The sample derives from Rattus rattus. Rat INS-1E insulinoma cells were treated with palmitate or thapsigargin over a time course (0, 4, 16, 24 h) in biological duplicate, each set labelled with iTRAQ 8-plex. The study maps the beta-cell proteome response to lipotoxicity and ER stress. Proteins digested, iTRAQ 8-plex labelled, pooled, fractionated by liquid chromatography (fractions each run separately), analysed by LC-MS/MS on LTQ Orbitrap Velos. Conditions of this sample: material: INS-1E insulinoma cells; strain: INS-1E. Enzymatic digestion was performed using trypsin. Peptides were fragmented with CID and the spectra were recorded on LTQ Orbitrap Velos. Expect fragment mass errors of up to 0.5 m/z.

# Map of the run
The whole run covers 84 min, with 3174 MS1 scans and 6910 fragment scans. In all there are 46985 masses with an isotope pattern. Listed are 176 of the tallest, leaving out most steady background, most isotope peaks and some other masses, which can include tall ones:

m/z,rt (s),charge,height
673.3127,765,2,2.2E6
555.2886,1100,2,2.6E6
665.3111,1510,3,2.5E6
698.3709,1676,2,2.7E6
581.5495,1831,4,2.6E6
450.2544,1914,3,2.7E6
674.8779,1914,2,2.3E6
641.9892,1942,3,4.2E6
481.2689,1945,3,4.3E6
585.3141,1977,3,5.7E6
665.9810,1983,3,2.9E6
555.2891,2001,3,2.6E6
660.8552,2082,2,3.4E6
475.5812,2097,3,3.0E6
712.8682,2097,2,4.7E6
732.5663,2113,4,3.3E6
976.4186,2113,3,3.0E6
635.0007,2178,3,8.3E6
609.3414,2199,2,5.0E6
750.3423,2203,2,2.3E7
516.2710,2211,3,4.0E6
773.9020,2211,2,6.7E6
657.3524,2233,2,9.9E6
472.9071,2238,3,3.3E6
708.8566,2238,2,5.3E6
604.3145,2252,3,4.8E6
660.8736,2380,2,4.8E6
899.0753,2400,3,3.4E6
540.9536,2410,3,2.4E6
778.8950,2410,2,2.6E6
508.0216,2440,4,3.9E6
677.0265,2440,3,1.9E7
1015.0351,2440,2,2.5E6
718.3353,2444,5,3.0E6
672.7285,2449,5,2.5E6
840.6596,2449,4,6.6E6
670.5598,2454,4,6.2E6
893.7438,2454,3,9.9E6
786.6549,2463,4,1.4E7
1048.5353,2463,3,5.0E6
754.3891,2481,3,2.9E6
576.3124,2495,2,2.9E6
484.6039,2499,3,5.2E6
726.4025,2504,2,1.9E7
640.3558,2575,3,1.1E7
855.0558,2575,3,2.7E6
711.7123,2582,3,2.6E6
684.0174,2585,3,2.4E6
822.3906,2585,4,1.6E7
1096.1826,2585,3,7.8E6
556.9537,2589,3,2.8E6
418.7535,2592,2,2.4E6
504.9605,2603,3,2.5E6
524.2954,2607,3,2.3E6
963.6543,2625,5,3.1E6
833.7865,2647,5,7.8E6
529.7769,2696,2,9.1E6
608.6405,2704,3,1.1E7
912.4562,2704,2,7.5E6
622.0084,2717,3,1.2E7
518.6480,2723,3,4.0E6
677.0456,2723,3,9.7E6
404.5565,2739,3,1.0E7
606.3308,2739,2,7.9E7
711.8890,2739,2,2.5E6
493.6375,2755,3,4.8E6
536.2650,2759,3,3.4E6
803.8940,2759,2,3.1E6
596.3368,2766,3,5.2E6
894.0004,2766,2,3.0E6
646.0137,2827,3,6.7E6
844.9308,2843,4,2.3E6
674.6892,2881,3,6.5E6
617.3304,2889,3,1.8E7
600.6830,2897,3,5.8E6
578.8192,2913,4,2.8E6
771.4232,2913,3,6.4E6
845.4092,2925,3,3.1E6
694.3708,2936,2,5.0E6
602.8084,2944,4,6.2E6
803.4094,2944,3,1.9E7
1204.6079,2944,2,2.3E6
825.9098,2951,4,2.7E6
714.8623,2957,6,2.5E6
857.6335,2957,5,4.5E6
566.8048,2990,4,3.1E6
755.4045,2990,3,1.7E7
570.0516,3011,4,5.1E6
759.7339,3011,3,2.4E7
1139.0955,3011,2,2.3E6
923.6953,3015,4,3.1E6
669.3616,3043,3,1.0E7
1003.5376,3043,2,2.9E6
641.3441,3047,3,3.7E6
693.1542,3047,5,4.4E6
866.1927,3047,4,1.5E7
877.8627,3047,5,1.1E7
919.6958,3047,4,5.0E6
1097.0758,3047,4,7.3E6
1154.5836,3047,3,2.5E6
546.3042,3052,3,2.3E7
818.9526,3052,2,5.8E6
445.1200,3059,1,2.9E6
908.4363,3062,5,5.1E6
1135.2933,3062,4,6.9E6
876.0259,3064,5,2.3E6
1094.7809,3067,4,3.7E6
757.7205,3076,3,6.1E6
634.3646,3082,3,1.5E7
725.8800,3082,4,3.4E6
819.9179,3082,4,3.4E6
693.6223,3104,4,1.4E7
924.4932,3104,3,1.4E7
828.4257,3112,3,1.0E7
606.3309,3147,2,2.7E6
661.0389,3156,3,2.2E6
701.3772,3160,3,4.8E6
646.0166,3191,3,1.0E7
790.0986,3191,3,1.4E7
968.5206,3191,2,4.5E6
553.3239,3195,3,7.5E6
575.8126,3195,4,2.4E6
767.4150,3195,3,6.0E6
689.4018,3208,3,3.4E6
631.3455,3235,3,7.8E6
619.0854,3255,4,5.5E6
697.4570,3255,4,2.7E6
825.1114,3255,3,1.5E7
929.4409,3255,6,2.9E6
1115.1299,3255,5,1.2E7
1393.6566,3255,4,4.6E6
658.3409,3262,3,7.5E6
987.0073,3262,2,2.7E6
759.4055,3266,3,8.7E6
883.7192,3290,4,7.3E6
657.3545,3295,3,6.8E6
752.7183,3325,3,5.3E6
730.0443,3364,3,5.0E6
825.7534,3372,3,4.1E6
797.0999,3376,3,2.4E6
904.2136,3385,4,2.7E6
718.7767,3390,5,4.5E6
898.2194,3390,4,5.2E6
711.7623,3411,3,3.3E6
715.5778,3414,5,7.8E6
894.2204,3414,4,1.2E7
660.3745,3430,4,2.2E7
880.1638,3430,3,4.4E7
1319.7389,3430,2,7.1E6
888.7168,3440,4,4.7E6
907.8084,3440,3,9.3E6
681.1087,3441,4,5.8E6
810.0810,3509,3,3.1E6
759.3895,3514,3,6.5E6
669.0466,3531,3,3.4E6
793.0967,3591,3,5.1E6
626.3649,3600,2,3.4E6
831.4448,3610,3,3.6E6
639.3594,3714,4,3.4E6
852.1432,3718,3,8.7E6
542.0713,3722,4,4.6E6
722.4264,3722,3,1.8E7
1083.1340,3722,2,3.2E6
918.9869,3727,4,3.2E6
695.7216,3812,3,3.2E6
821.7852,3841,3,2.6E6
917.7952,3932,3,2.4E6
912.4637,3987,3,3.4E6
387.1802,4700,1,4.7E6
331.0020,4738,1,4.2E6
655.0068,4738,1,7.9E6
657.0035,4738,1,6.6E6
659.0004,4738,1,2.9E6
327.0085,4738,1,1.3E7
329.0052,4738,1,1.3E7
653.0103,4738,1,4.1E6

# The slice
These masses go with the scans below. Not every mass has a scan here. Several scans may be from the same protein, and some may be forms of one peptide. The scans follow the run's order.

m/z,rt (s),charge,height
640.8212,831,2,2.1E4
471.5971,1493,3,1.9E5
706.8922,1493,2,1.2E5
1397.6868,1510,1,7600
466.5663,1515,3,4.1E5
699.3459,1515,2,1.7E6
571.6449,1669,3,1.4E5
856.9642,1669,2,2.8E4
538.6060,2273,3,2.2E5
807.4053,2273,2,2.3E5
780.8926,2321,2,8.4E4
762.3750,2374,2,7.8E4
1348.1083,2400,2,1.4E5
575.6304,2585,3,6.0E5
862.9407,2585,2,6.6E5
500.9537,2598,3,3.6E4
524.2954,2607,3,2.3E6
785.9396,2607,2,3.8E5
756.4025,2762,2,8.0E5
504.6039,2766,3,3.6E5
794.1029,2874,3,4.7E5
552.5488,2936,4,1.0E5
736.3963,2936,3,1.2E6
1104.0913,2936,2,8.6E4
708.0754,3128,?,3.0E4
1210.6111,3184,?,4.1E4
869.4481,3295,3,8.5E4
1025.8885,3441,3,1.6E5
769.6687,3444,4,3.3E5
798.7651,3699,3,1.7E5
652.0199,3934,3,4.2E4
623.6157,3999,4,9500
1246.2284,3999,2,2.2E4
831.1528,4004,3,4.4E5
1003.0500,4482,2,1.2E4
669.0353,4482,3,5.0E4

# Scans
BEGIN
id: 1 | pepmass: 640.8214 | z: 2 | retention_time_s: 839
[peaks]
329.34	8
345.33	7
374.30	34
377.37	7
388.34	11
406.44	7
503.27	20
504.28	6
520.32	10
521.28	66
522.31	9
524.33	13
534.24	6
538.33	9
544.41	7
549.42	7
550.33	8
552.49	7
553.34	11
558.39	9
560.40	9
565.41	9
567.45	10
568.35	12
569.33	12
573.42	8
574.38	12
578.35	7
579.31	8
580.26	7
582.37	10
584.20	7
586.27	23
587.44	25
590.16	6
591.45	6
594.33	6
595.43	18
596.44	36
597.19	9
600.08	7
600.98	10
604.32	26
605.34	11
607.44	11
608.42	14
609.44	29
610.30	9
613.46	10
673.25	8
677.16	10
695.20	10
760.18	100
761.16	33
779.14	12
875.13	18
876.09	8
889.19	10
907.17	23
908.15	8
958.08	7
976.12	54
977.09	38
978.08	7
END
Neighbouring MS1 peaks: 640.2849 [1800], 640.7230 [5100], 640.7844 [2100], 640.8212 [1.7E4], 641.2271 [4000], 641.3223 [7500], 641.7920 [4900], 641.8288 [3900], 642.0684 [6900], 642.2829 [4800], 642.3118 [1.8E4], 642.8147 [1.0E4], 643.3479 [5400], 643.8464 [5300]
Fragment assignments:
374.30: y3 +QAR
586.27: y5 +PN[Deamidated]
673.25: y6 +S
760.18: y7 +S
406.44: b1 +[iTRAQ8plex]-T
521.28: b2 +D
608.42: b3 +S
695.20: b4 +S
503.27: b2-H2O
590.16: b3-H2O
504.28: b2-H2O 13C
522.31: b2 13C
761.16: y7 13C
Ranked matches:
1. [iTRAQ8plex]-TDSSPN[Deamidated]QAR (confidence 0.95)

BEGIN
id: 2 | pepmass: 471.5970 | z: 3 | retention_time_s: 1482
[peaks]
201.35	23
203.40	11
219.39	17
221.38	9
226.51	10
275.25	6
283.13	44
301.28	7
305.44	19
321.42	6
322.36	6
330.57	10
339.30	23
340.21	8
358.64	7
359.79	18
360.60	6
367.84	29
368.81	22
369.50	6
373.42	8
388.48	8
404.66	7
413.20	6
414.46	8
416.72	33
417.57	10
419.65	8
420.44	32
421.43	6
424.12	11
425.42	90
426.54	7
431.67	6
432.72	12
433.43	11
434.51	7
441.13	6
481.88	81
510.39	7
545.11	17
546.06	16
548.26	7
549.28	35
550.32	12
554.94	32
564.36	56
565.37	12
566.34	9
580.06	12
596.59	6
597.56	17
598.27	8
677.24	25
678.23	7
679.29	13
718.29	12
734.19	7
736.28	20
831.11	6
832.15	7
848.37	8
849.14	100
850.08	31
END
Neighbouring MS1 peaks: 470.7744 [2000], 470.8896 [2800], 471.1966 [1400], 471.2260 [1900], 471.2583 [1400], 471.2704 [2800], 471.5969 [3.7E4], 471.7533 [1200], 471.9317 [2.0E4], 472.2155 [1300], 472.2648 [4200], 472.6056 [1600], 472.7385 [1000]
Fragment assignments:
564.36: y2 +LK[iTRAQ8plex]
679.29: y3 +D
736.28: y4 +G
432.72: y5++ +Q
549.28: b2 +[iTRAQ8plex]-DE
677.24: b3 +Q
734.19: b4 +G
367.84: b4++
849.14: b5 +D
425.42: b5++
481.88: b6++ +L
550.32: b2 13C
565.37: y2 13C
678.23: b3 13C
850.08: b5 13C
Ranked matches:
1. [iTRAQ8plex]-DEQGDLK[iTRAQ8plex] (confidence 0.99)

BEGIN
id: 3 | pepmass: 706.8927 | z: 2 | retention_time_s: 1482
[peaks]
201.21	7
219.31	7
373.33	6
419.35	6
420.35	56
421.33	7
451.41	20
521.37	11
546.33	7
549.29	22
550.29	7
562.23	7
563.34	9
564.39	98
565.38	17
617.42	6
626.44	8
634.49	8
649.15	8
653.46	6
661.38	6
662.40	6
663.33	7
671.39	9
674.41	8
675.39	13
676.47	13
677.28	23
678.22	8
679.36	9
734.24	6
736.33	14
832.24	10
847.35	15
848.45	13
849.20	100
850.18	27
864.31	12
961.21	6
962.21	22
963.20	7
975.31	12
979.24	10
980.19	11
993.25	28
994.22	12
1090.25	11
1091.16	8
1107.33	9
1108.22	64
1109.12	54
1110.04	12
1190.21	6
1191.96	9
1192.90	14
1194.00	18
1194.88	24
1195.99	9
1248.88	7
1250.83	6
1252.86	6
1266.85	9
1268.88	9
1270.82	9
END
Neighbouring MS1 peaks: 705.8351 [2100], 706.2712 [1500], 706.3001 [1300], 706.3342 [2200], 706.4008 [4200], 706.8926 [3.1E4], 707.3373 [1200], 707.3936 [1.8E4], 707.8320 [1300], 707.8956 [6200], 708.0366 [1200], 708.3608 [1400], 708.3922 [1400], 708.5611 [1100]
The same neutral mass as scan 2, at another charge and at about the same time. Shared peaks include scan 2's b2, b3, b4, b5, y2, y3 and y4.
Fragment assignments:
451.41: y1 +K[iTRAQ8plex]
564.39: y2 +L
679.36: y3 +D
736.33: y4 +G
864.31: y5 +Q
993.25: y6 +E
420.35: b1 +[iTRAQ8plex]-D
549.29: b2 +E
677.28: b3 +Q
734.24: b4 +G
849.20: b5 +D
962.21: b6 +L
546.33: y2-H2O
661.38: y3-H2O
847.35: y5-NH3
832.24: b5-NH3
521.37: a2
649.15: a3
421.33: b1 13C
550.29: b2 13C
565.38: y2 13C
678.22: b3 13C
850.18: b5 13C
963.20: b6 13C
994.22: y6 13C
Ranked matches:
1. [iTRAQ8plex]-DEQGDLK[iTRAQ8plex] (confidence 0.99)

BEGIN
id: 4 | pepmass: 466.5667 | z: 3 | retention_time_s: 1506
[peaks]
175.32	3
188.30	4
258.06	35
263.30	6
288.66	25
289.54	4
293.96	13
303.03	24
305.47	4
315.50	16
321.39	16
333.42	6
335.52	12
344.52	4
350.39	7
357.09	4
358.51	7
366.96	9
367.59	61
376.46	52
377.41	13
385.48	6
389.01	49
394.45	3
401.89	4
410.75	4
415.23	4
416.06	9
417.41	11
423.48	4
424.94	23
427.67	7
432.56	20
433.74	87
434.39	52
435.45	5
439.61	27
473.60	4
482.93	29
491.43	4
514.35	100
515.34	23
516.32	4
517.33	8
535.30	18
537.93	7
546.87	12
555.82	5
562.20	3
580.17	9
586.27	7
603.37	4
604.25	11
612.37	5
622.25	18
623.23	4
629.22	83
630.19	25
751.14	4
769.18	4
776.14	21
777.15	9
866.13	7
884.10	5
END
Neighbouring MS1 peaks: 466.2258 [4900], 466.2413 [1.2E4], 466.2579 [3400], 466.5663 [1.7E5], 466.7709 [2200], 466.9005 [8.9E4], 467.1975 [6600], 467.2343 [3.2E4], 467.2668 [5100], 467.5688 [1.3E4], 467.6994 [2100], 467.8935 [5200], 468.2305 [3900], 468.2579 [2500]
Fragment assignments:
417.41: y3 +ELR
514.35: y4 +P
258.06: y4++
629.22: y5 +D
315.50: y5++
389.01: y6++ +M[Oxidation]
432.56: y7++ +S
482.93: y8++ +T
434.39: b1 +[iTRAQ8plex]-E
535.30: b2 +T
622.25: b3 +S
491.43: b6++ +M[Oxidation]DP
555.82: b7++ +E
517.33: b2-H2O
604.25: b3-H2O
376.46: b4-H2O++
433.74: b5-H2O++
546.87: b7-H2O++
435.45: b1 13C
515.34: y4 13C
623.23: b3 13C
630.19: y5 13C
Ranked matches:
1. [iTRAQ8plex]-ETSM[Oxidation]DPELR (confidence 0.99)

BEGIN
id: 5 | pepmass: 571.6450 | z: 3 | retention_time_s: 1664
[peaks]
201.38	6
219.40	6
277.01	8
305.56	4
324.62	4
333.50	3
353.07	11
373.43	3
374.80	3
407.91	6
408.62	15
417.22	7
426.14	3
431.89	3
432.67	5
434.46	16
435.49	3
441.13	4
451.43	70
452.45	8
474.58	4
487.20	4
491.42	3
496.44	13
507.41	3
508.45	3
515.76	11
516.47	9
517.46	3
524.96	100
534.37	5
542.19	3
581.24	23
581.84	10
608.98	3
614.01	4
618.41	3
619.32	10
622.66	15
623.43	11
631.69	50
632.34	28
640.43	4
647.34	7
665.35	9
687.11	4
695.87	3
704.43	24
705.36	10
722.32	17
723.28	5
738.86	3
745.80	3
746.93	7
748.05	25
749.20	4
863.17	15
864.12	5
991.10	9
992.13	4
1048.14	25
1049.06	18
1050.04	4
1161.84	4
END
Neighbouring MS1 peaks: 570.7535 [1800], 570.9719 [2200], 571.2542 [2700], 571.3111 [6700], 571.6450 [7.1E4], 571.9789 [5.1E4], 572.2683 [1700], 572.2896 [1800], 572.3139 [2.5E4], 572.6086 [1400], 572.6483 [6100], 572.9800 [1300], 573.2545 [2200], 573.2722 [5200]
Fragment assignments:
451.43: y1 +K[iTRAQ8plex]
665.35: y3 +LT
722.32: y4 +G
640.43: y9++
619.32: b3 +[iTRAQ8plex]-EGQ
748.05: b4 +E
863.17: b5 +D
991.10: b6 +Q
496.44: b6++
1048.14: b7 +G
524.96: b7++
581.24: b8++ +L
631.69: b9++ +T
647.34: y3-H2O
704.43: y4-H2O
515.76: b7-H2O++
622.66: b9-H2O++
452.45: y1 13C
705.36: y4-H2O 13C
723.28: y4 13C
749.20: b4 13C
864.12: b5 13C
992.13: b6 13C
1049.06: b7 13C
Ranked matches:
1. [iTRAQ8plex]-EGQEDQGLTK[iTRAQ8plex] (confidence 0.99)

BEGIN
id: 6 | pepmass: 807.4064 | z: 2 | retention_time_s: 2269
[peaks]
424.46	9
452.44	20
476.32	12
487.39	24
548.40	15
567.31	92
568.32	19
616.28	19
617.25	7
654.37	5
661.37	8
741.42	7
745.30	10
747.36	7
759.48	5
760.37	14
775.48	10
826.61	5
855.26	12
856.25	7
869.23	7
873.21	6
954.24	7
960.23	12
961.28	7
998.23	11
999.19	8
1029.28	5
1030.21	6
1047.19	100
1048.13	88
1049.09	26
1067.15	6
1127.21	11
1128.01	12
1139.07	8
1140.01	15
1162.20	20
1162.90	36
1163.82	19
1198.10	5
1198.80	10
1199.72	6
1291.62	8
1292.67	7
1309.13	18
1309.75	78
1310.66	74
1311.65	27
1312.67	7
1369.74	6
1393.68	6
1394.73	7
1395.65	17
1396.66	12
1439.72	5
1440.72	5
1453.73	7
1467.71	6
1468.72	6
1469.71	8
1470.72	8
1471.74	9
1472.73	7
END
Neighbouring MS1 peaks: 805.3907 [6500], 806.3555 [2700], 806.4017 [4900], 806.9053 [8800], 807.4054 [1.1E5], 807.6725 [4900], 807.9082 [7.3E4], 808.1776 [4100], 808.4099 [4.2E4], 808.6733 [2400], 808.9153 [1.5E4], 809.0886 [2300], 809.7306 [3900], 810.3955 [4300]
Fragment assignments:
487.39: y4
616.28: y5 +E
745.30: y6 +E
960.23: y8 +SQ
1047.19: y9 +S
1162.90: y10 +D
452.44: b1 +[iTRAQ8plex]-F
567.31: b2 +D
654.37: b3 +S
741.42: b4 +S
998.23: b6 +QE
1439.72: b10
424.46: a1
568.32: b2 13C
617.25: y5 13C
961.28: y8 13C
999.19: b6 13C
1163.82: y10 13C
1440.72: b10 13C
Ranked matches:
1. [iTRAQ8plex]-FDSSQEEALQR (confidence 0.99)

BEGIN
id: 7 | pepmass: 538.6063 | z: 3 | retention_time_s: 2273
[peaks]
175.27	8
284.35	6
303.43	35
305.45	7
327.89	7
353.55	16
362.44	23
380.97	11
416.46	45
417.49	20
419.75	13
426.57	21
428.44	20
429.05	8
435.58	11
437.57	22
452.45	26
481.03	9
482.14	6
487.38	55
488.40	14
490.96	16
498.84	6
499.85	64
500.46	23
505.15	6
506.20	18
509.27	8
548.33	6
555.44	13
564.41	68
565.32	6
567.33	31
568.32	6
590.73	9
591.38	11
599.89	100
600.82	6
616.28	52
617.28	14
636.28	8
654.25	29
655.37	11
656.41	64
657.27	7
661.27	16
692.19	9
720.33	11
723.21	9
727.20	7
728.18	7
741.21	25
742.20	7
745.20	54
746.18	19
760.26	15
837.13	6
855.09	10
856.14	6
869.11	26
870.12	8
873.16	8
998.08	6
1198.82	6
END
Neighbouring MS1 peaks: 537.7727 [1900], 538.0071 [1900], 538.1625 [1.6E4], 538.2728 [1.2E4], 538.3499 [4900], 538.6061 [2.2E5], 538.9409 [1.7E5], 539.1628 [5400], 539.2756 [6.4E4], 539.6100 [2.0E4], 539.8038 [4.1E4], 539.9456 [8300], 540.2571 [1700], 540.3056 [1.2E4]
Same neutral mass as scan 6, at another charge and at about the same time. Shared peaks include scan 6's b1, b2, b3, b4, y4, y5 and y6.
Fragment assignments:
175.27: y1 +R
303.43: y2 +Q
416.46: y3 +L
487.38: y4 +A
616.28: y5 +E
745.20: y6 +E
437.57: y7++ +Q
481.03: y8++ +S
452.45: b1 +[iTRAQ8plex]-F
567.33: b2 +D
654.25: b3 +S
741.21: b4 +S
435.58: b5++ +Q
499.85: b6++ +E
564.41: b7++ +E
599.89: b8++ +A
656.41: b9++ +L
720.33: b10++ +Q
428.44: y7-H2O++
636.28: b3-H2O
723.21: b4-H2O
490.96: b6-H2O++
555.44: b7-H2O++
590.73: b8-H2O++
488.40: y4 13C
568.32: b2 13C
617.28: y5 13C
655.37: b3 13C
742.20: b4 13C
746.18: y6 13C
Ranked matches:
1. [iTRAQ8plex]-FDSSQEEALQR (confidence 0.99)

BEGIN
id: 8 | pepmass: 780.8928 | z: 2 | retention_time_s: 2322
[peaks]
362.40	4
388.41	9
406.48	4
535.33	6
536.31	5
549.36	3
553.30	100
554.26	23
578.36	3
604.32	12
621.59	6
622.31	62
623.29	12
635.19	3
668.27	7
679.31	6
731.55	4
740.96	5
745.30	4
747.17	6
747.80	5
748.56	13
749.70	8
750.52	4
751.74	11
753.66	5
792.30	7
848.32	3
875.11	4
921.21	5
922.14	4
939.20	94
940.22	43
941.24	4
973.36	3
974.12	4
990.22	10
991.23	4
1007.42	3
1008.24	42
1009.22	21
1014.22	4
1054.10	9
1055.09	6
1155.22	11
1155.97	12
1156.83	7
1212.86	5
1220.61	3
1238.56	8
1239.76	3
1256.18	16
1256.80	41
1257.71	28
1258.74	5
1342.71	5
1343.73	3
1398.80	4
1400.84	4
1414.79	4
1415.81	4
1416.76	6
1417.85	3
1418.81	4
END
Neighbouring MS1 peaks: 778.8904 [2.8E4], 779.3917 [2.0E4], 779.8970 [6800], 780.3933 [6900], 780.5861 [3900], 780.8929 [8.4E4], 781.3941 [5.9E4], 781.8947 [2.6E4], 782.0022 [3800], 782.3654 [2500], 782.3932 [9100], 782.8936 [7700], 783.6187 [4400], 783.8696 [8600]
Fragment assignments:
553.30: y5
668.27: y6 +N[Deamidated]
939.20: y9 +GLT
1054.10: y10 +D
1155.22: y11 +T
578.36: y11++
622.31: b3 +[iTRAQ8plex]-TTD
679.31: b4 +G
792.30: b5 +L
1008.24: b7 +TN[Deamidated]
604.32: b3-H2O
990.22: b7-H2O
554.26: y5 13C
623.29: b3 13C
940.22: y9 13C
1009.22: b7 13C
1055.09: y10 13C
Ranked matches:
1. [iTRAQ8plex]-TTDGLTN[Deamidated]GFSSR (confidence 0.99)

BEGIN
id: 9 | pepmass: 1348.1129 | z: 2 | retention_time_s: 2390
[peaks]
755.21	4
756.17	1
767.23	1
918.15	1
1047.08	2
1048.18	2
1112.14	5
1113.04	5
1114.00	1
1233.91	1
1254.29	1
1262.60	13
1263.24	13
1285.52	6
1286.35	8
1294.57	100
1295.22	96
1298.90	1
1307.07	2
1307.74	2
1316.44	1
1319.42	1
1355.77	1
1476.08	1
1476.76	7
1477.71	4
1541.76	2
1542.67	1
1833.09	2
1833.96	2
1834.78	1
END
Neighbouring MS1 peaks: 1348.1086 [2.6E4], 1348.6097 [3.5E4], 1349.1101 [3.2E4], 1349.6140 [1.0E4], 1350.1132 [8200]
Fragment assignments:
755.21: b4
1476.76: b10
756.17: b4 13C
1477.71: b10 13C
Ranked matches:
1. [iTRAQ8plex]-TYADYESVNEC[Carbamidomethyl]M[Dioxidation]EGVC[Carbamidomethyl]K[iTRAQ8plex] (confidence 0.35)
2. none of these (confidence 0.65)

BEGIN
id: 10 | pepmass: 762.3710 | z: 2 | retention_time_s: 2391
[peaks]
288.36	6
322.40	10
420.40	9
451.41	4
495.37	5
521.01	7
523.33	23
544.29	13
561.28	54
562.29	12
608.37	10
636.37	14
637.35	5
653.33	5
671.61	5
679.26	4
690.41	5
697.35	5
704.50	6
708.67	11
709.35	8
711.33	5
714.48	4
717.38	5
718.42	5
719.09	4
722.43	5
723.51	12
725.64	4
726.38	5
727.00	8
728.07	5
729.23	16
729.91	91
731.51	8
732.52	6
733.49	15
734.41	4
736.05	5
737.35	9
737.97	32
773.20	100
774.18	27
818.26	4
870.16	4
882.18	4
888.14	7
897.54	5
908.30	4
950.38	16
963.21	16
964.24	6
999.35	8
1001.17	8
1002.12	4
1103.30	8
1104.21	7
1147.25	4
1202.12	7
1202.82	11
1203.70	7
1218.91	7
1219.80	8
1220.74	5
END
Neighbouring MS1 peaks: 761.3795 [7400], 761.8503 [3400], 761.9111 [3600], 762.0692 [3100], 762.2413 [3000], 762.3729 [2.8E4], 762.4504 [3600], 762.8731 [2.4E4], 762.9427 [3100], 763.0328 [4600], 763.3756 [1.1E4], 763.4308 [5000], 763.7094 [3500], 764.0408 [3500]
Fragment assignments:
561.28: y5
773.20: y7 +PD
1001.17: y9 +LD
523.33: b1 +[iTRAQ8plex]-W[Dioxidation]
636.37: b2 +L
963.21: b5 +DPD
544.29: y5-NH3
733.49: b3-H2O
608.37: a2
723.51: a3
562.29: y5 13C
637.35: b2 13C
734.41: b3-H2O 13C
774.18: y7 13C
964.24: b5 13C
1002.12: y9 13C
Ranked matches:
1. [iTRAQ8plex]-W[Dioxidation]LDPDNSANR (confidence 0.40)
2. none of these (confidence 0.60)

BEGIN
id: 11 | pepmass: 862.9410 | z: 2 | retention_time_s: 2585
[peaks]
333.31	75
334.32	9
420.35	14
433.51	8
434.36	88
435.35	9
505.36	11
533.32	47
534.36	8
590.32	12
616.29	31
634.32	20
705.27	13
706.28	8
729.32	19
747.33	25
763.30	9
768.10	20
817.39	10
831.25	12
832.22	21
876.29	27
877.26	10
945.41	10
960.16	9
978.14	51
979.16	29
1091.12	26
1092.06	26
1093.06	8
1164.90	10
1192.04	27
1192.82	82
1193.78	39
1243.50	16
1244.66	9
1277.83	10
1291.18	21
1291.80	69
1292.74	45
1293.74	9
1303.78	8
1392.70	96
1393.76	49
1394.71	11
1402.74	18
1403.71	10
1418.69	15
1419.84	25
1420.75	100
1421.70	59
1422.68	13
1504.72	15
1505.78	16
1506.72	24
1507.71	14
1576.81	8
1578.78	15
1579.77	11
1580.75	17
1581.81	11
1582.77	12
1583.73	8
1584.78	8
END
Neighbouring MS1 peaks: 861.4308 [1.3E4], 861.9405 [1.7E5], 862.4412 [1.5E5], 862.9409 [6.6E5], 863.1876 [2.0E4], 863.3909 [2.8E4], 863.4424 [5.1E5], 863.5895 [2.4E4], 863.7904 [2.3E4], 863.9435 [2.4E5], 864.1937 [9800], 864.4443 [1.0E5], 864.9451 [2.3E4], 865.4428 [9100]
Fragment assignments:
333.31: y3 +GTR
978.14: y8
1192.82: y10 +TI
1291.80: y11 +V
434.36: b1 +[iTRAQ8plex]-E
533.32: b2 +V
634.32: b3 +T
747.33: b4 +I
876.29: b5 +E
1277.83: b8 +C[Carbamidomethyl]QI
1392.70: b9 +D
831.25: y7-H2O
616.29: b3-H2O
729.32: b4-H2O
505.36: a2
435.35: b1 13C
534.36: b2 13C
877.26: b5 13C
979.16: y8 13C
1193.78: y10 13C
1292.74: y11 13C
1393.76: b9 13C
Ranked matches:
1. [iTRAQ8plex]-EVTIEC[Carbamidomethyl]QIDGTR (confidence 0.99)

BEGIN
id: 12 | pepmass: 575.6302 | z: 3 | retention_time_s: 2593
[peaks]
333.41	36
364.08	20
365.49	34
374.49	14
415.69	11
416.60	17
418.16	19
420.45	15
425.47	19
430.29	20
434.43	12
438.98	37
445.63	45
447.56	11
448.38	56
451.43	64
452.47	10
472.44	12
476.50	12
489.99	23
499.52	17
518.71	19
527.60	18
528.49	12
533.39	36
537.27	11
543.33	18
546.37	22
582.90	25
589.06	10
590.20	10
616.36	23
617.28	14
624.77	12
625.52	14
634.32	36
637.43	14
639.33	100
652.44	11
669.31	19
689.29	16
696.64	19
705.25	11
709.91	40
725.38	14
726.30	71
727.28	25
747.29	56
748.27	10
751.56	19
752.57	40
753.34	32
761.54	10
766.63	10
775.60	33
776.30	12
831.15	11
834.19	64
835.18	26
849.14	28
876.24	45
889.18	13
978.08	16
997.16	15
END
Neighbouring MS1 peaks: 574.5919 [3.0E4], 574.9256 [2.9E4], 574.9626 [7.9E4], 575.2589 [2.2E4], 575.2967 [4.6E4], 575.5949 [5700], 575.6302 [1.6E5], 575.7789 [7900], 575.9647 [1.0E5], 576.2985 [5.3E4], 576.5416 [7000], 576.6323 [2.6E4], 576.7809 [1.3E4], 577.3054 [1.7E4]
The same neutral mass as scan 11, in a different charge state and at about the same time. Recurring here: that scan's b2, b3, b4 and y3.
Fragment assignments:
333.41: y3 +GTR
448.38: y4 +D
689.29: y6 +QI
425.47: y7++ +C[Carbamidomethyl]
489.99: y8++ +E
546.37: y9++ +I
533.39: b2 +[iTRAQ8plex]-EV
634.32: b3 +T
747.29: b4 +I
518.71: b6++ +EC[Carbamidomethyl]
582.90: b7++ +Q
639.33: b8++ +I
725.38: b10++ +DG
775.60: b11++ +T
616.36: b3-H2O
748.27: b4 13C
Ranked matches:
1. [iTRAQ8plex]-EVTIEC[Carbamidomethyl]QIDGTR (confidence 0.99)

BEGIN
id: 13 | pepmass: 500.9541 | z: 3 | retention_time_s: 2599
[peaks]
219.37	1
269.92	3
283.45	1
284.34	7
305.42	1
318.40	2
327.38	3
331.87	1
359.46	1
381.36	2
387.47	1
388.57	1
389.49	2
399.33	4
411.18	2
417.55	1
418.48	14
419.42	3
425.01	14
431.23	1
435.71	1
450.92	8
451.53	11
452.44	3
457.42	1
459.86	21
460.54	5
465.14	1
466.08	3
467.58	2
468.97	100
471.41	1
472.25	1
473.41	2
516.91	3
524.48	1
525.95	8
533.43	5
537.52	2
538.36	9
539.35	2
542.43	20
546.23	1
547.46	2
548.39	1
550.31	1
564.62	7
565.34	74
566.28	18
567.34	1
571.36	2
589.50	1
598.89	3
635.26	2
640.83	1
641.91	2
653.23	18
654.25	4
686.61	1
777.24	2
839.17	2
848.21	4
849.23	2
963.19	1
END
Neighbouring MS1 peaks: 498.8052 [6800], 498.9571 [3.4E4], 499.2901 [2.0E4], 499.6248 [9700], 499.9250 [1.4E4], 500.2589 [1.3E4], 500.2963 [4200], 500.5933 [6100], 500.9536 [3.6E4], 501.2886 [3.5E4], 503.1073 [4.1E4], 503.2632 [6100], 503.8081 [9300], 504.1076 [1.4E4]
Fragment assignments:
451.53: y1 +K[iTRAQ8plex]
459.86: b5-H2O++ or y5-H2O++
468.97: y5++ or b5++
565.34: y2 or b2
Ranked matches:
1. [iTRAQ8plex]-M[Oxidation]LEELNK[iTRAQ8plex] (confidence 0.35)
2. none of these (confidence 0.65)

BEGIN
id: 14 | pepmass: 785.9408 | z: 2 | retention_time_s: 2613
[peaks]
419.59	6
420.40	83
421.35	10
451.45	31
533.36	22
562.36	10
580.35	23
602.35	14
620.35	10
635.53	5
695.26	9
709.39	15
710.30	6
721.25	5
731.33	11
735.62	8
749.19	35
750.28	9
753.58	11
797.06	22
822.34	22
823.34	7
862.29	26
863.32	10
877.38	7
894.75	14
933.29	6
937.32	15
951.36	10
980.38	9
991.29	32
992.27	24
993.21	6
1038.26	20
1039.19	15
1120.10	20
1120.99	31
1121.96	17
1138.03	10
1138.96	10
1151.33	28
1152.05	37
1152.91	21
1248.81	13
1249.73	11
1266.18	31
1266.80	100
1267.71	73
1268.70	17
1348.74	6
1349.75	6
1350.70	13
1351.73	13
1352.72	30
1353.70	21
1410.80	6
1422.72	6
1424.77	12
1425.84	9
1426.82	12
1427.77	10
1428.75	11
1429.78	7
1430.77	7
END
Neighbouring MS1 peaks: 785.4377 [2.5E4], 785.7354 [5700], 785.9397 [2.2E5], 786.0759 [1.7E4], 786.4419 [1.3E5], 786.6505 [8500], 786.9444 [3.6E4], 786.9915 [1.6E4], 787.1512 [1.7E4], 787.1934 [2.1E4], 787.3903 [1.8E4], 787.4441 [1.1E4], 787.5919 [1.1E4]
Fragment assignments:
451.45: y1 +K[iTRAQ8plex]
580.35: y2 +E
709.39: y3 +E
822.34: y4 +L
951.36: y5 +E
1038.26: y6 +S
1151.33: y7 +L
420.40: b1 +[iTRAQ8plex]-D
533.36: b2 +L
620.35: b3 +S
749.19: b4 +E
862.29: b5 +L
991.29: b6 +E
933.29: y5-H2O
602.35: b3-H2O
731.33: b4-H2O
721.25: a4
421.35: b1 13C
710.30: y3 13C
750.28: b4 13C
823.34: y4 13C
863.32: b5 13C
992.27: b6 13C
1039.19: y6 13C
Ranked matches:
1. [iTRAQ8plex]-DLSELEEK[iTRAQ8plex] (confidence 0.99)

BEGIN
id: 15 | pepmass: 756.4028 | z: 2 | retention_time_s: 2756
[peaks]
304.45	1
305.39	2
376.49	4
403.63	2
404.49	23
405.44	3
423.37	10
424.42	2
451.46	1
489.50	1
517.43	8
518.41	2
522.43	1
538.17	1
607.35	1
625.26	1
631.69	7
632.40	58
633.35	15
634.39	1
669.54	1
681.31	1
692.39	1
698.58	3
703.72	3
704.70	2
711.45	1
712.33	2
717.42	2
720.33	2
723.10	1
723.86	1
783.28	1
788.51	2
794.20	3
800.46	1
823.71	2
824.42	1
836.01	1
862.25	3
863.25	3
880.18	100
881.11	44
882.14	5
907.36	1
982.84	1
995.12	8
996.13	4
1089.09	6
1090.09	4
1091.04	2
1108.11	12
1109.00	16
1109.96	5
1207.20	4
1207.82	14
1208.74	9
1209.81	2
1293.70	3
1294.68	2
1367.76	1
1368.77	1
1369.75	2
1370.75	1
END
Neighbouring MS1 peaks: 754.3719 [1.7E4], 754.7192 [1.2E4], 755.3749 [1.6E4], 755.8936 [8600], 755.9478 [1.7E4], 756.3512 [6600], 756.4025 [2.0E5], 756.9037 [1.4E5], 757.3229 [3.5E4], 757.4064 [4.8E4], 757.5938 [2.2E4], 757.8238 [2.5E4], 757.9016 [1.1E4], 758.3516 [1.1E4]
Fragment assignments:
423.37: y3 +FTR
712.33: y6 +SSD
880.18: y8 +PA
995.12: y9 +D
404.49: b1 +[iTRAQ8plex]-V
517.43: b2 +L
632.40: b3 +D
862.25: y8-H2O
376.49: a1
405.44: b1 13C
424.42: y3 13C
518.41: b2 13C
633.35: b3 13C
881.11: y8 13C
996.13: y9 13C
Ranked matches:
1. [iTRAQ8plex]-VLDPASSDFTR (confidence 0.99)

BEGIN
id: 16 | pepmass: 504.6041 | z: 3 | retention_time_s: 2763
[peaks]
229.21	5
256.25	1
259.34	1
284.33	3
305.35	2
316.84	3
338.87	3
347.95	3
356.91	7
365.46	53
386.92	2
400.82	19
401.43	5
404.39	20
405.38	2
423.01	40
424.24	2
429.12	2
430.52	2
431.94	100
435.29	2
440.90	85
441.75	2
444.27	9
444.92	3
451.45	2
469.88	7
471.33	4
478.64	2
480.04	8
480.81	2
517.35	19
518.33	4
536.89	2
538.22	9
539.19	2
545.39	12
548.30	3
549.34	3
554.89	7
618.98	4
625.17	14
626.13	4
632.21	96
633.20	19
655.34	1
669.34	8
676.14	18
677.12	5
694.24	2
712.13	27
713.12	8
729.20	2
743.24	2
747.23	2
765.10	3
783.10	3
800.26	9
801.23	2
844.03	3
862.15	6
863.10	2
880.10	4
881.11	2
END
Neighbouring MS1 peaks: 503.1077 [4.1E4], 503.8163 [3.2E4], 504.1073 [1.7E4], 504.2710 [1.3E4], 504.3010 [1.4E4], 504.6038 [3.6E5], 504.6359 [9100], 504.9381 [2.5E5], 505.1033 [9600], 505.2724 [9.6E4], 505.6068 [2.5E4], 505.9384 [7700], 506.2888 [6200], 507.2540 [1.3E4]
The same neutral mass as scan 15, at another charge and at about the same time. The peaks in common include scan 15's b1, b2, b3, y3 and y6.
Fragment assignments:
423.01: y3 +FTR
538.22: y4 +D
625.17: y5 +S
712.13: y6 +S
783.10: y7 +A
440.90: y8++ +P
404.39: b1 +[iTRAQ8plex]-V
517.35: b2 +L
632.21: b3 +D
800.26: b5 +PA
400.82: b5++
444.27: b6++ +S
545.39: b8++ +SD
669.34: b10++ +FT
405.38: b1 13C
518.33: b2 13C
539.19: y4 13C
626.13: y5 13C
633.20: b3 13C
713.12: y6 13C
801.23: b5 13C
Ranked matches:
1. [iTRAQ8plex]-VLDPASSDFTR (confidence 0.99)

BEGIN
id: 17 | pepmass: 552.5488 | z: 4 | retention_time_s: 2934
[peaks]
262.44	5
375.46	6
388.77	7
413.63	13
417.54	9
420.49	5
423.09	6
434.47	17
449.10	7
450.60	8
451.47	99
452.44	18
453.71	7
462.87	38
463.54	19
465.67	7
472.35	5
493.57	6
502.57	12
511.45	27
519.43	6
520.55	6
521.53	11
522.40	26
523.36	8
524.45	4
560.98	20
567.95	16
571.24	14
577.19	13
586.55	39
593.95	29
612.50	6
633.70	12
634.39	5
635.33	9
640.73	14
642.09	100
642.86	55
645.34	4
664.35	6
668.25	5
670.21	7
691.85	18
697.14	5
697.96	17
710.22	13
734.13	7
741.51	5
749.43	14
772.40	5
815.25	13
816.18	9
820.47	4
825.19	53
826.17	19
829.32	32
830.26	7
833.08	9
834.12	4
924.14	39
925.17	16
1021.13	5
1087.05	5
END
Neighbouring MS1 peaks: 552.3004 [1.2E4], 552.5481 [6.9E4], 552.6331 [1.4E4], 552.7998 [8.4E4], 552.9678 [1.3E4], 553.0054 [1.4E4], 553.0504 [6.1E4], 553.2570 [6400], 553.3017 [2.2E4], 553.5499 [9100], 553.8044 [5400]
Fragment assignments:
451.47: y1 +K[iTRAQ8plex]
664.35: y3 +NV
511.45: y6++ +DNQ
560.98: y7++ +V
642.09: y8++ +Y
691.85: y9++ +V
749.43: y10++ +D
710.22: b3 +[iTRAQ8plex]-ELY
825.19: b4 +D
924.14: b5 +V
462.87: b5++
593.95: b7++ +YV
772.40: b10++ +DNQ
829.32: b11++ +N
452.44: y1 13C
826.17: b4 13C
925.17: b5 13C
Ranked matches:
1. [iTRAQ8plex]-ELYDVYVDNQNVK[iTRAQ8plex] (confidence 0.99)

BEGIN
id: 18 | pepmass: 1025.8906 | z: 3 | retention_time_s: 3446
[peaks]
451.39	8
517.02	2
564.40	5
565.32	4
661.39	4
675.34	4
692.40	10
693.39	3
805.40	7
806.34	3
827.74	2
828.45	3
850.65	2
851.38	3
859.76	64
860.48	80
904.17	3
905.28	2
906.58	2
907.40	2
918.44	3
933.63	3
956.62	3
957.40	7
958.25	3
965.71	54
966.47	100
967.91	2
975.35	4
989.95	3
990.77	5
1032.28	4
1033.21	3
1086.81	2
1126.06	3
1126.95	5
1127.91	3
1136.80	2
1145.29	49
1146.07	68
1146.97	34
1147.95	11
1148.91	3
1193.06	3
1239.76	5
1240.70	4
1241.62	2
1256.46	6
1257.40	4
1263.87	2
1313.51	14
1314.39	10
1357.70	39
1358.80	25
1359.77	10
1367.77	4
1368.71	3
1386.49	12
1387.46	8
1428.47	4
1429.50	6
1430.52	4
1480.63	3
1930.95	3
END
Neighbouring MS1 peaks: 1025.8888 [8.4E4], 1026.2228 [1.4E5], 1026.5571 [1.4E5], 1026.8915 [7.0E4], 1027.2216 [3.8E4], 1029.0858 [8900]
Fragment assignments:
451.39: y1 +K[iTRAQ8plex]
564.40: y2 +L
692.40: y3 +Q
805.40: y4 +I
918.44: y5 +L
1263.87: y8 +SEE
859.76: y12++
1930.95: y14 +PD
966.47: y14++
1086.81: y17++ +AGI
975.35: b6
1357.70: b10
1313.51: b21++
675.34: y3-NH3
693.39: y3 13C
806.34: y4 13C
1358.80: b10 13C
Ranked matches:
1. [iTRAQ8plex]-LM[Oxidation]PLEAGIPDPPNM[Oxidation]SEELIQLK[iTRAQ8plex] (confidence 0.99)

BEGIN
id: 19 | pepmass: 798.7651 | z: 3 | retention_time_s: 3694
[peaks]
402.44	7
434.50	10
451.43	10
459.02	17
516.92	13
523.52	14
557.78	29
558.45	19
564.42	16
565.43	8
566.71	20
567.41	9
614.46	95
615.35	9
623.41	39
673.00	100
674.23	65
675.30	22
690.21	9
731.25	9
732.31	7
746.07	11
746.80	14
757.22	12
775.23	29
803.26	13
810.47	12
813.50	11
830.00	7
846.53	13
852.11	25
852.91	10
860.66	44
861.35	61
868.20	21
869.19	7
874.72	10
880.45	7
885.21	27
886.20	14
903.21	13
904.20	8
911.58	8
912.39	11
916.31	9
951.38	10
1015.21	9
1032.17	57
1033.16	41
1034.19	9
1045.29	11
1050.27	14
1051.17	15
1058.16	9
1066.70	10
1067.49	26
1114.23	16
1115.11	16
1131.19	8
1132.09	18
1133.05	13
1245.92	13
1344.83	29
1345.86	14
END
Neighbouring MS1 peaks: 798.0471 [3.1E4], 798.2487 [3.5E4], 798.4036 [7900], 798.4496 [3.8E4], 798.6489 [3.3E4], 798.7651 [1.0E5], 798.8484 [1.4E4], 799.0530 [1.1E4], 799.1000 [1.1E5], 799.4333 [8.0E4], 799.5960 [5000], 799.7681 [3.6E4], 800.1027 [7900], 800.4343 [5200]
Fragment assignments:
775.23: y7
903.21: y8 +Q
1050.27: y9 +F
690.21: b3 +[iTRAQ8plex]-EQQ
803.26: b4 +L
402.44: b4++
916.31: b5 +L
1045.29: b6 +E
1344.83: b9 +SLV
673.00: b9++
746.80: b10++ +F
810.47: b11++ +Q
861.35: b12++ +T
757.22: y7-H2O
1058.16: b16-H2O++
904.20: y8 13C
1345.86: b9 13C
Ranked matches:
1. [iTRAQ8plex]-EQQLLESLVFQTPTDVSR (confidence 0.99)

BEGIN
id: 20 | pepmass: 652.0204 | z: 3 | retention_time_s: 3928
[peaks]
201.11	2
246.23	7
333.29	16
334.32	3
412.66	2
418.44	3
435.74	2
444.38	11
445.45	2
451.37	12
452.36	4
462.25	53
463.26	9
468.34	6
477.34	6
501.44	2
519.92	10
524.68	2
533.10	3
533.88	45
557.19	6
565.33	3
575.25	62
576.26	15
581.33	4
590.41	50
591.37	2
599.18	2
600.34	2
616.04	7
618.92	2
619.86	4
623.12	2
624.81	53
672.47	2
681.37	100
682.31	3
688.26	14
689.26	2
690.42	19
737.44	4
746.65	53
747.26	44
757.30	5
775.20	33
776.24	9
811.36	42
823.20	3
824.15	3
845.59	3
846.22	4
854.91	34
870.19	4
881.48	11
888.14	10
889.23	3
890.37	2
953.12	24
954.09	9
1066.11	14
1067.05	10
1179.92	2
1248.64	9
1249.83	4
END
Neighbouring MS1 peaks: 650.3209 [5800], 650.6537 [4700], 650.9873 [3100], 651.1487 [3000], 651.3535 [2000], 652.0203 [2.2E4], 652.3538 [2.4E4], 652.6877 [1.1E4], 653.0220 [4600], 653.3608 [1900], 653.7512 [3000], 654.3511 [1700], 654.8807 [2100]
Fragment assignments:
333.29: y3 +SAR
462.25: y4 +E
575.25: y5 +L
688.26: y6 +L
775.20: y7 +S
888.14: y8 +L
444.38: y8++
565.33: b2 +[iTRAQ8plex]-LM[Oxidation]
953.12: b6
533.88: b7++ +I
590.41: b8++ +L
690.42: b10++ +SL
746.65: b11++ +L
811.36: b12++ +E
854.91: b13++ +S
757.30: y7-H2O
435.74: y8-H2O++
524.68: b7-H2O++
581.33: b8-H2O++
624.81: b9-H2O++
681.37: b10-H2O++
881.48: b14-H2O++
463.26: y4 13C
576.26: y5 13C
689.26: y6 13C
776.24: y7 13C
889.23: y8 13C
954.09: b6 13C
Ranked matches:
1. [iTRAQ8plex]-LM[Oxidation]DGSEILSLLESAR (confidence 0.99)

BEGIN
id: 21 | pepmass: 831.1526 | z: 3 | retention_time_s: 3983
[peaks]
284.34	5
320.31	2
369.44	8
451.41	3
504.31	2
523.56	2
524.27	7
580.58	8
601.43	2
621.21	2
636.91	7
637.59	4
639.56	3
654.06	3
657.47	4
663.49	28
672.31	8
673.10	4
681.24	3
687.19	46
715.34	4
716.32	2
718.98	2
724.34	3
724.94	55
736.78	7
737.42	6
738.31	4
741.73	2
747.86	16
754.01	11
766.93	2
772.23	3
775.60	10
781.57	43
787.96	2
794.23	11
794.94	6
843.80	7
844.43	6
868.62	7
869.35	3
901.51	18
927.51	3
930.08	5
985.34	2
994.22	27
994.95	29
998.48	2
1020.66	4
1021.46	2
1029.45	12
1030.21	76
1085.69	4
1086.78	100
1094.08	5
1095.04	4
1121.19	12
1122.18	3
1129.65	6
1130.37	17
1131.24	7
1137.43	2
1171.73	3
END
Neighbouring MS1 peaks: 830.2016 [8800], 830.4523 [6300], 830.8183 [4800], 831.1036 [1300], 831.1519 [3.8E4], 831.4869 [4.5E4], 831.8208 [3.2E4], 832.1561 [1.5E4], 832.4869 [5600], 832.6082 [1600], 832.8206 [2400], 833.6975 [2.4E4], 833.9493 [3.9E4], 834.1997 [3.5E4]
Fragment assignments:
320.31: y3 +STL
504.31: y5 +AL
737.42: b1 +[iTRAQ8plex]-K[iTRAQ8plex]
580.58: b5++
794.23: b9++
901.51: b11++ +VD
930.08: b12++ +G
994.95: b13++ +E
1030.21: b14++ +A
1086.78: b15++ +L
1130.37: b16++ +S
1121.19: b16-H2O++
738.31: b1 13C
Ranked matches:
1. [iTRAQ8plex]-K[iTRAQ8plex]PLVIIAEDVDGEALSTL (confidence 0.99)

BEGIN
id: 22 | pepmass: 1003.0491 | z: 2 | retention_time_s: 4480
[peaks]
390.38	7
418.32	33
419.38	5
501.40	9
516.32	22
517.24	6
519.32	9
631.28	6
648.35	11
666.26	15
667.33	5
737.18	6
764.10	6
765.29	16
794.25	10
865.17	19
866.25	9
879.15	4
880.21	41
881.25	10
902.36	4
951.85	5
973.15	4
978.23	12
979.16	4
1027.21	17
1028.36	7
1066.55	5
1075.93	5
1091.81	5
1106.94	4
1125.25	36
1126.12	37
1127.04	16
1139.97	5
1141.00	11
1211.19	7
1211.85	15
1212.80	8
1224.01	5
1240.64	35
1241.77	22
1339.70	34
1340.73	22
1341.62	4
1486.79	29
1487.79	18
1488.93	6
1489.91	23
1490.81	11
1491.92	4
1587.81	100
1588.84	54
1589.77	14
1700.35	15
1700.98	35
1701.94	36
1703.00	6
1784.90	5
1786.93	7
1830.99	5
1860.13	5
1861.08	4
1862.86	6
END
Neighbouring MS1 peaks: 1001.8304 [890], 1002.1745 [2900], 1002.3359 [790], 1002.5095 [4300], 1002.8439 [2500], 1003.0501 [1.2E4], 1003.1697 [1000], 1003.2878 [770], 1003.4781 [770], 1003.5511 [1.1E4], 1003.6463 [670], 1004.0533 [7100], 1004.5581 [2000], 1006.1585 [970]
Fragment assignments:
516.32: y4
631.28: y5 +D
794.25: y6 +Y
865.17: y7 +A
978.23: y8 +I
1125.25: y9 +F
1240.64: y10 +D
1339.70: y11 +V
1486.79: y12 +F
1587.81: y13 +T
418.32: b1 +[iTRAQ8plex]-I
519.32: b2 +T
666.26: b3 +F
765.29: b4 +V
880.21: b5 +D
1211.85: b8 +FIA
1489.91: b10 +YD
1830.99: b13 +VLE
501.40: b2-H2O
648.35: b3-H2O
390.38: a1
419.38: b1 13C
517.24: y4 13C
667.33: b3 13C
866.25: y7 13C
881.25: b5 13C
979.16: y8 13C
1212.80: b8 13C
1241.77: y10 13C
1340.73: y11 13C
1487.79: y12 13C
1490.81: b10 13C
Ranked matches:
1. [iTRAQ8plex]-ITFVDFIAYDVLER (confidence 0.99)

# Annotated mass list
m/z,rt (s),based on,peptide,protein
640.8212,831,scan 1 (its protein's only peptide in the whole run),[iTRAQ8plex]-TDSSPN[Deamidated]QAR,Ptbp1 (rests on one peptide)
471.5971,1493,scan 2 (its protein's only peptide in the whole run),[iTRAQ8plex]-DEQGDLK[iTRAQ8plex],Zmym4 (rests on one peptide)
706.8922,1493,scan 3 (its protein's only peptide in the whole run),[iTRAQ8plex]-DEQGDLK[iTRAQ8plex],Zmym4 (rests on one peptide)
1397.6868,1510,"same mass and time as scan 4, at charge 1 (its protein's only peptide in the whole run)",[iTRAQ8plex]-ETSM[Oxidation]DPELR,Spr (rests on one peptide)
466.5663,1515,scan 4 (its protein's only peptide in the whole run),[iTRAQ8plex]-ETSM[Oxidation]DPELR,Spr (rests on one peptide)
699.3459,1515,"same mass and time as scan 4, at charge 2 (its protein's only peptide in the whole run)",[iTRAQ8plex]-ETSM[Oxidation]DPELR,Spr (rests on one peptide)
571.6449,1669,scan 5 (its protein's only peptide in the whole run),[iTRAQ8plex]-EGQEDQGLTK[iTRAQ8plex],Ptbp1 (or a close relative) (rests on one peptide)
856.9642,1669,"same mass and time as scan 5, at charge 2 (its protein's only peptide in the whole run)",[iTRAQ8plex]-EGQEDQGLTK[iTRAQ8plex],Ptbp1 (or a close relative) (rests on one peptide)
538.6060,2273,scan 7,[iTRAQ8plex]-FDSSQEEALQR,Rrp12
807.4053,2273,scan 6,[iTRAQ8plex]-FDSSQEEALQR,Rrp12
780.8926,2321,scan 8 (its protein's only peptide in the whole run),[iTRAQ8plex]-TTDGLTN[Deamidated]GFSSR,Plekha6 (rests on one peptide)
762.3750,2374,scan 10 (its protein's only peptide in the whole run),[iTRAQ8plex]-W[Dioxidation]LDPDNSANR (only a guess),"Ecd, if the peptide is right (rests on one peptide)"
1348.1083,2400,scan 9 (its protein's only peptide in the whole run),[iTRAQ8plex]-TYADYESVNEC[Carbamidomethyl]M[Dioxidation]EGVC[Carbamidomethyl]K[iTRAQ8plex] (only a guess),"Erh, if the peptide is right (rests on one peptide)"
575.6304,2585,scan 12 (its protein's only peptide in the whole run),[iTRAQ8plex]-EVTIEC[Carbamidomethyl]QIDGTR,Atp1b3 (rests on one peptide)
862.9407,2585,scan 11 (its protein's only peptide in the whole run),[iTRAQ8plex]-EVTIEC[Carbamidomethyl]QIDGTR,Atp1b3 (rests on one peptide)
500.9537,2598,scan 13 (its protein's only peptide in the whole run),[iTRAQ8plex]-M[Oxidation]LEELNK[iTRAQ8plex] (only a guess),"Dido1, if the peptide is right (rests on one peptide)"
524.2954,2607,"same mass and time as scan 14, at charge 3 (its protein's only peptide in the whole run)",[iTRAQ8plex]-DLSELEEK[iTRAQ8plex],Lcmt1 (rests on one peptide)
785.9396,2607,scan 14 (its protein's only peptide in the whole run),[iTRAQ8plex]-DLSELEEK[iTRAQ8plex],Lcmt1 (rests on one peptide)
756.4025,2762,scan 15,[iTRAQ8plex]-VLDPASSDFTR,Rrp12
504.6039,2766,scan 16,[iTRAQ8plex]-VLDPASSDFTR,Rrp12
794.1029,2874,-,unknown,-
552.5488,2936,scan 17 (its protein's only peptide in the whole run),[iTRAQ8plex]-ELYDVYVDNQNVK[iTRAQ8plex],Dennd11 (rests on one peptide)
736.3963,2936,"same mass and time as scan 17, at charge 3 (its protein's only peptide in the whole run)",[iTRAQ8plex]-ELYDVYVDNQNVK[iTRAQ8plex],Dennd11 (rests on one peptide)
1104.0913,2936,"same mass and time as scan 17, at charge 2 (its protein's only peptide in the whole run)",[iTRAQ8plex]-ELYDVYVDNQNVK[iTRAQ8plex],Dennd11 (rests on one peptide)
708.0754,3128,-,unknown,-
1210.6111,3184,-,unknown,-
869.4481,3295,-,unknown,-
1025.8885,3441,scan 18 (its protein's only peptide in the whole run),[iTRAQ8plex]-LM[Oxidation]PLEAGIPDPPNM[Oxidation]SEELIQLK[iTRAQ8plex],Btaf1 (rests on one peptide)
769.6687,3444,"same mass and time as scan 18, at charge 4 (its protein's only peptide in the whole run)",[iTRAQ8plex]-LM[Oxidation]PLEAGIPDPPNM[Oxidation]SEELIQLK[iTRAQ8plex],Btaf1 (rests on one peptide)
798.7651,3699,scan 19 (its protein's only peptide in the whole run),[iTRAQ8plex]-EQQLLESLVFQTPTDVSR,Braf (rests on one peptide)
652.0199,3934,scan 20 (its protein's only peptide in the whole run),[iTRAQ8plex]-LM[Oxidation]DGSEILSLLESAR,Epb41l3 (rests on one peptide)
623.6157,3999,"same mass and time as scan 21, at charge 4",[iTRAQ8plex]-K[iTRAQ8plex]PLVIIAEDVDGEALSTL,Hspd1
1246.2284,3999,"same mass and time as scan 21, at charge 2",[iTRAQ8plex]-K[iTRAQ8plex]PLVIIAEDVDGEALSTL,Hspd1
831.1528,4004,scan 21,[iTRAQ8plex]-K[iTRAQ8plex]PLVIIAEDVDGEALSTL,Hspd1
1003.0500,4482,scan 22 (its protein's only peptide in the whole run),[iTRAQ8plex]-ITFVDFIAYDVLER,Gstm7 (rests on one peptide)
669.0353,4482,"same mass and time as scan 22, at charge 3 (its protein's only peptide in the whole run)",[iTRAQ8plex]-ITFVDFIAYDVLER,Gstm7 (rests on one peptide)

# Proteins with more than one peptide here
- Scans 1 and 5: 2 peptides of Polypyrimidine tract-binding protein 1 (Ptbp1, Q00438, Rattus norvegicus). These scans cover residues 137-145 and 444-453 of its 556 residues. 1 of the peptides could also come from a close relative.
- Scans 6, 7, 15 and 16: 2 peptides of Ribosomal RNA processing 12 (Rrp12, M0R3M8, Rattus norvegicus). These scans cover residues 741-751 and 892-902 of its 1295 residues.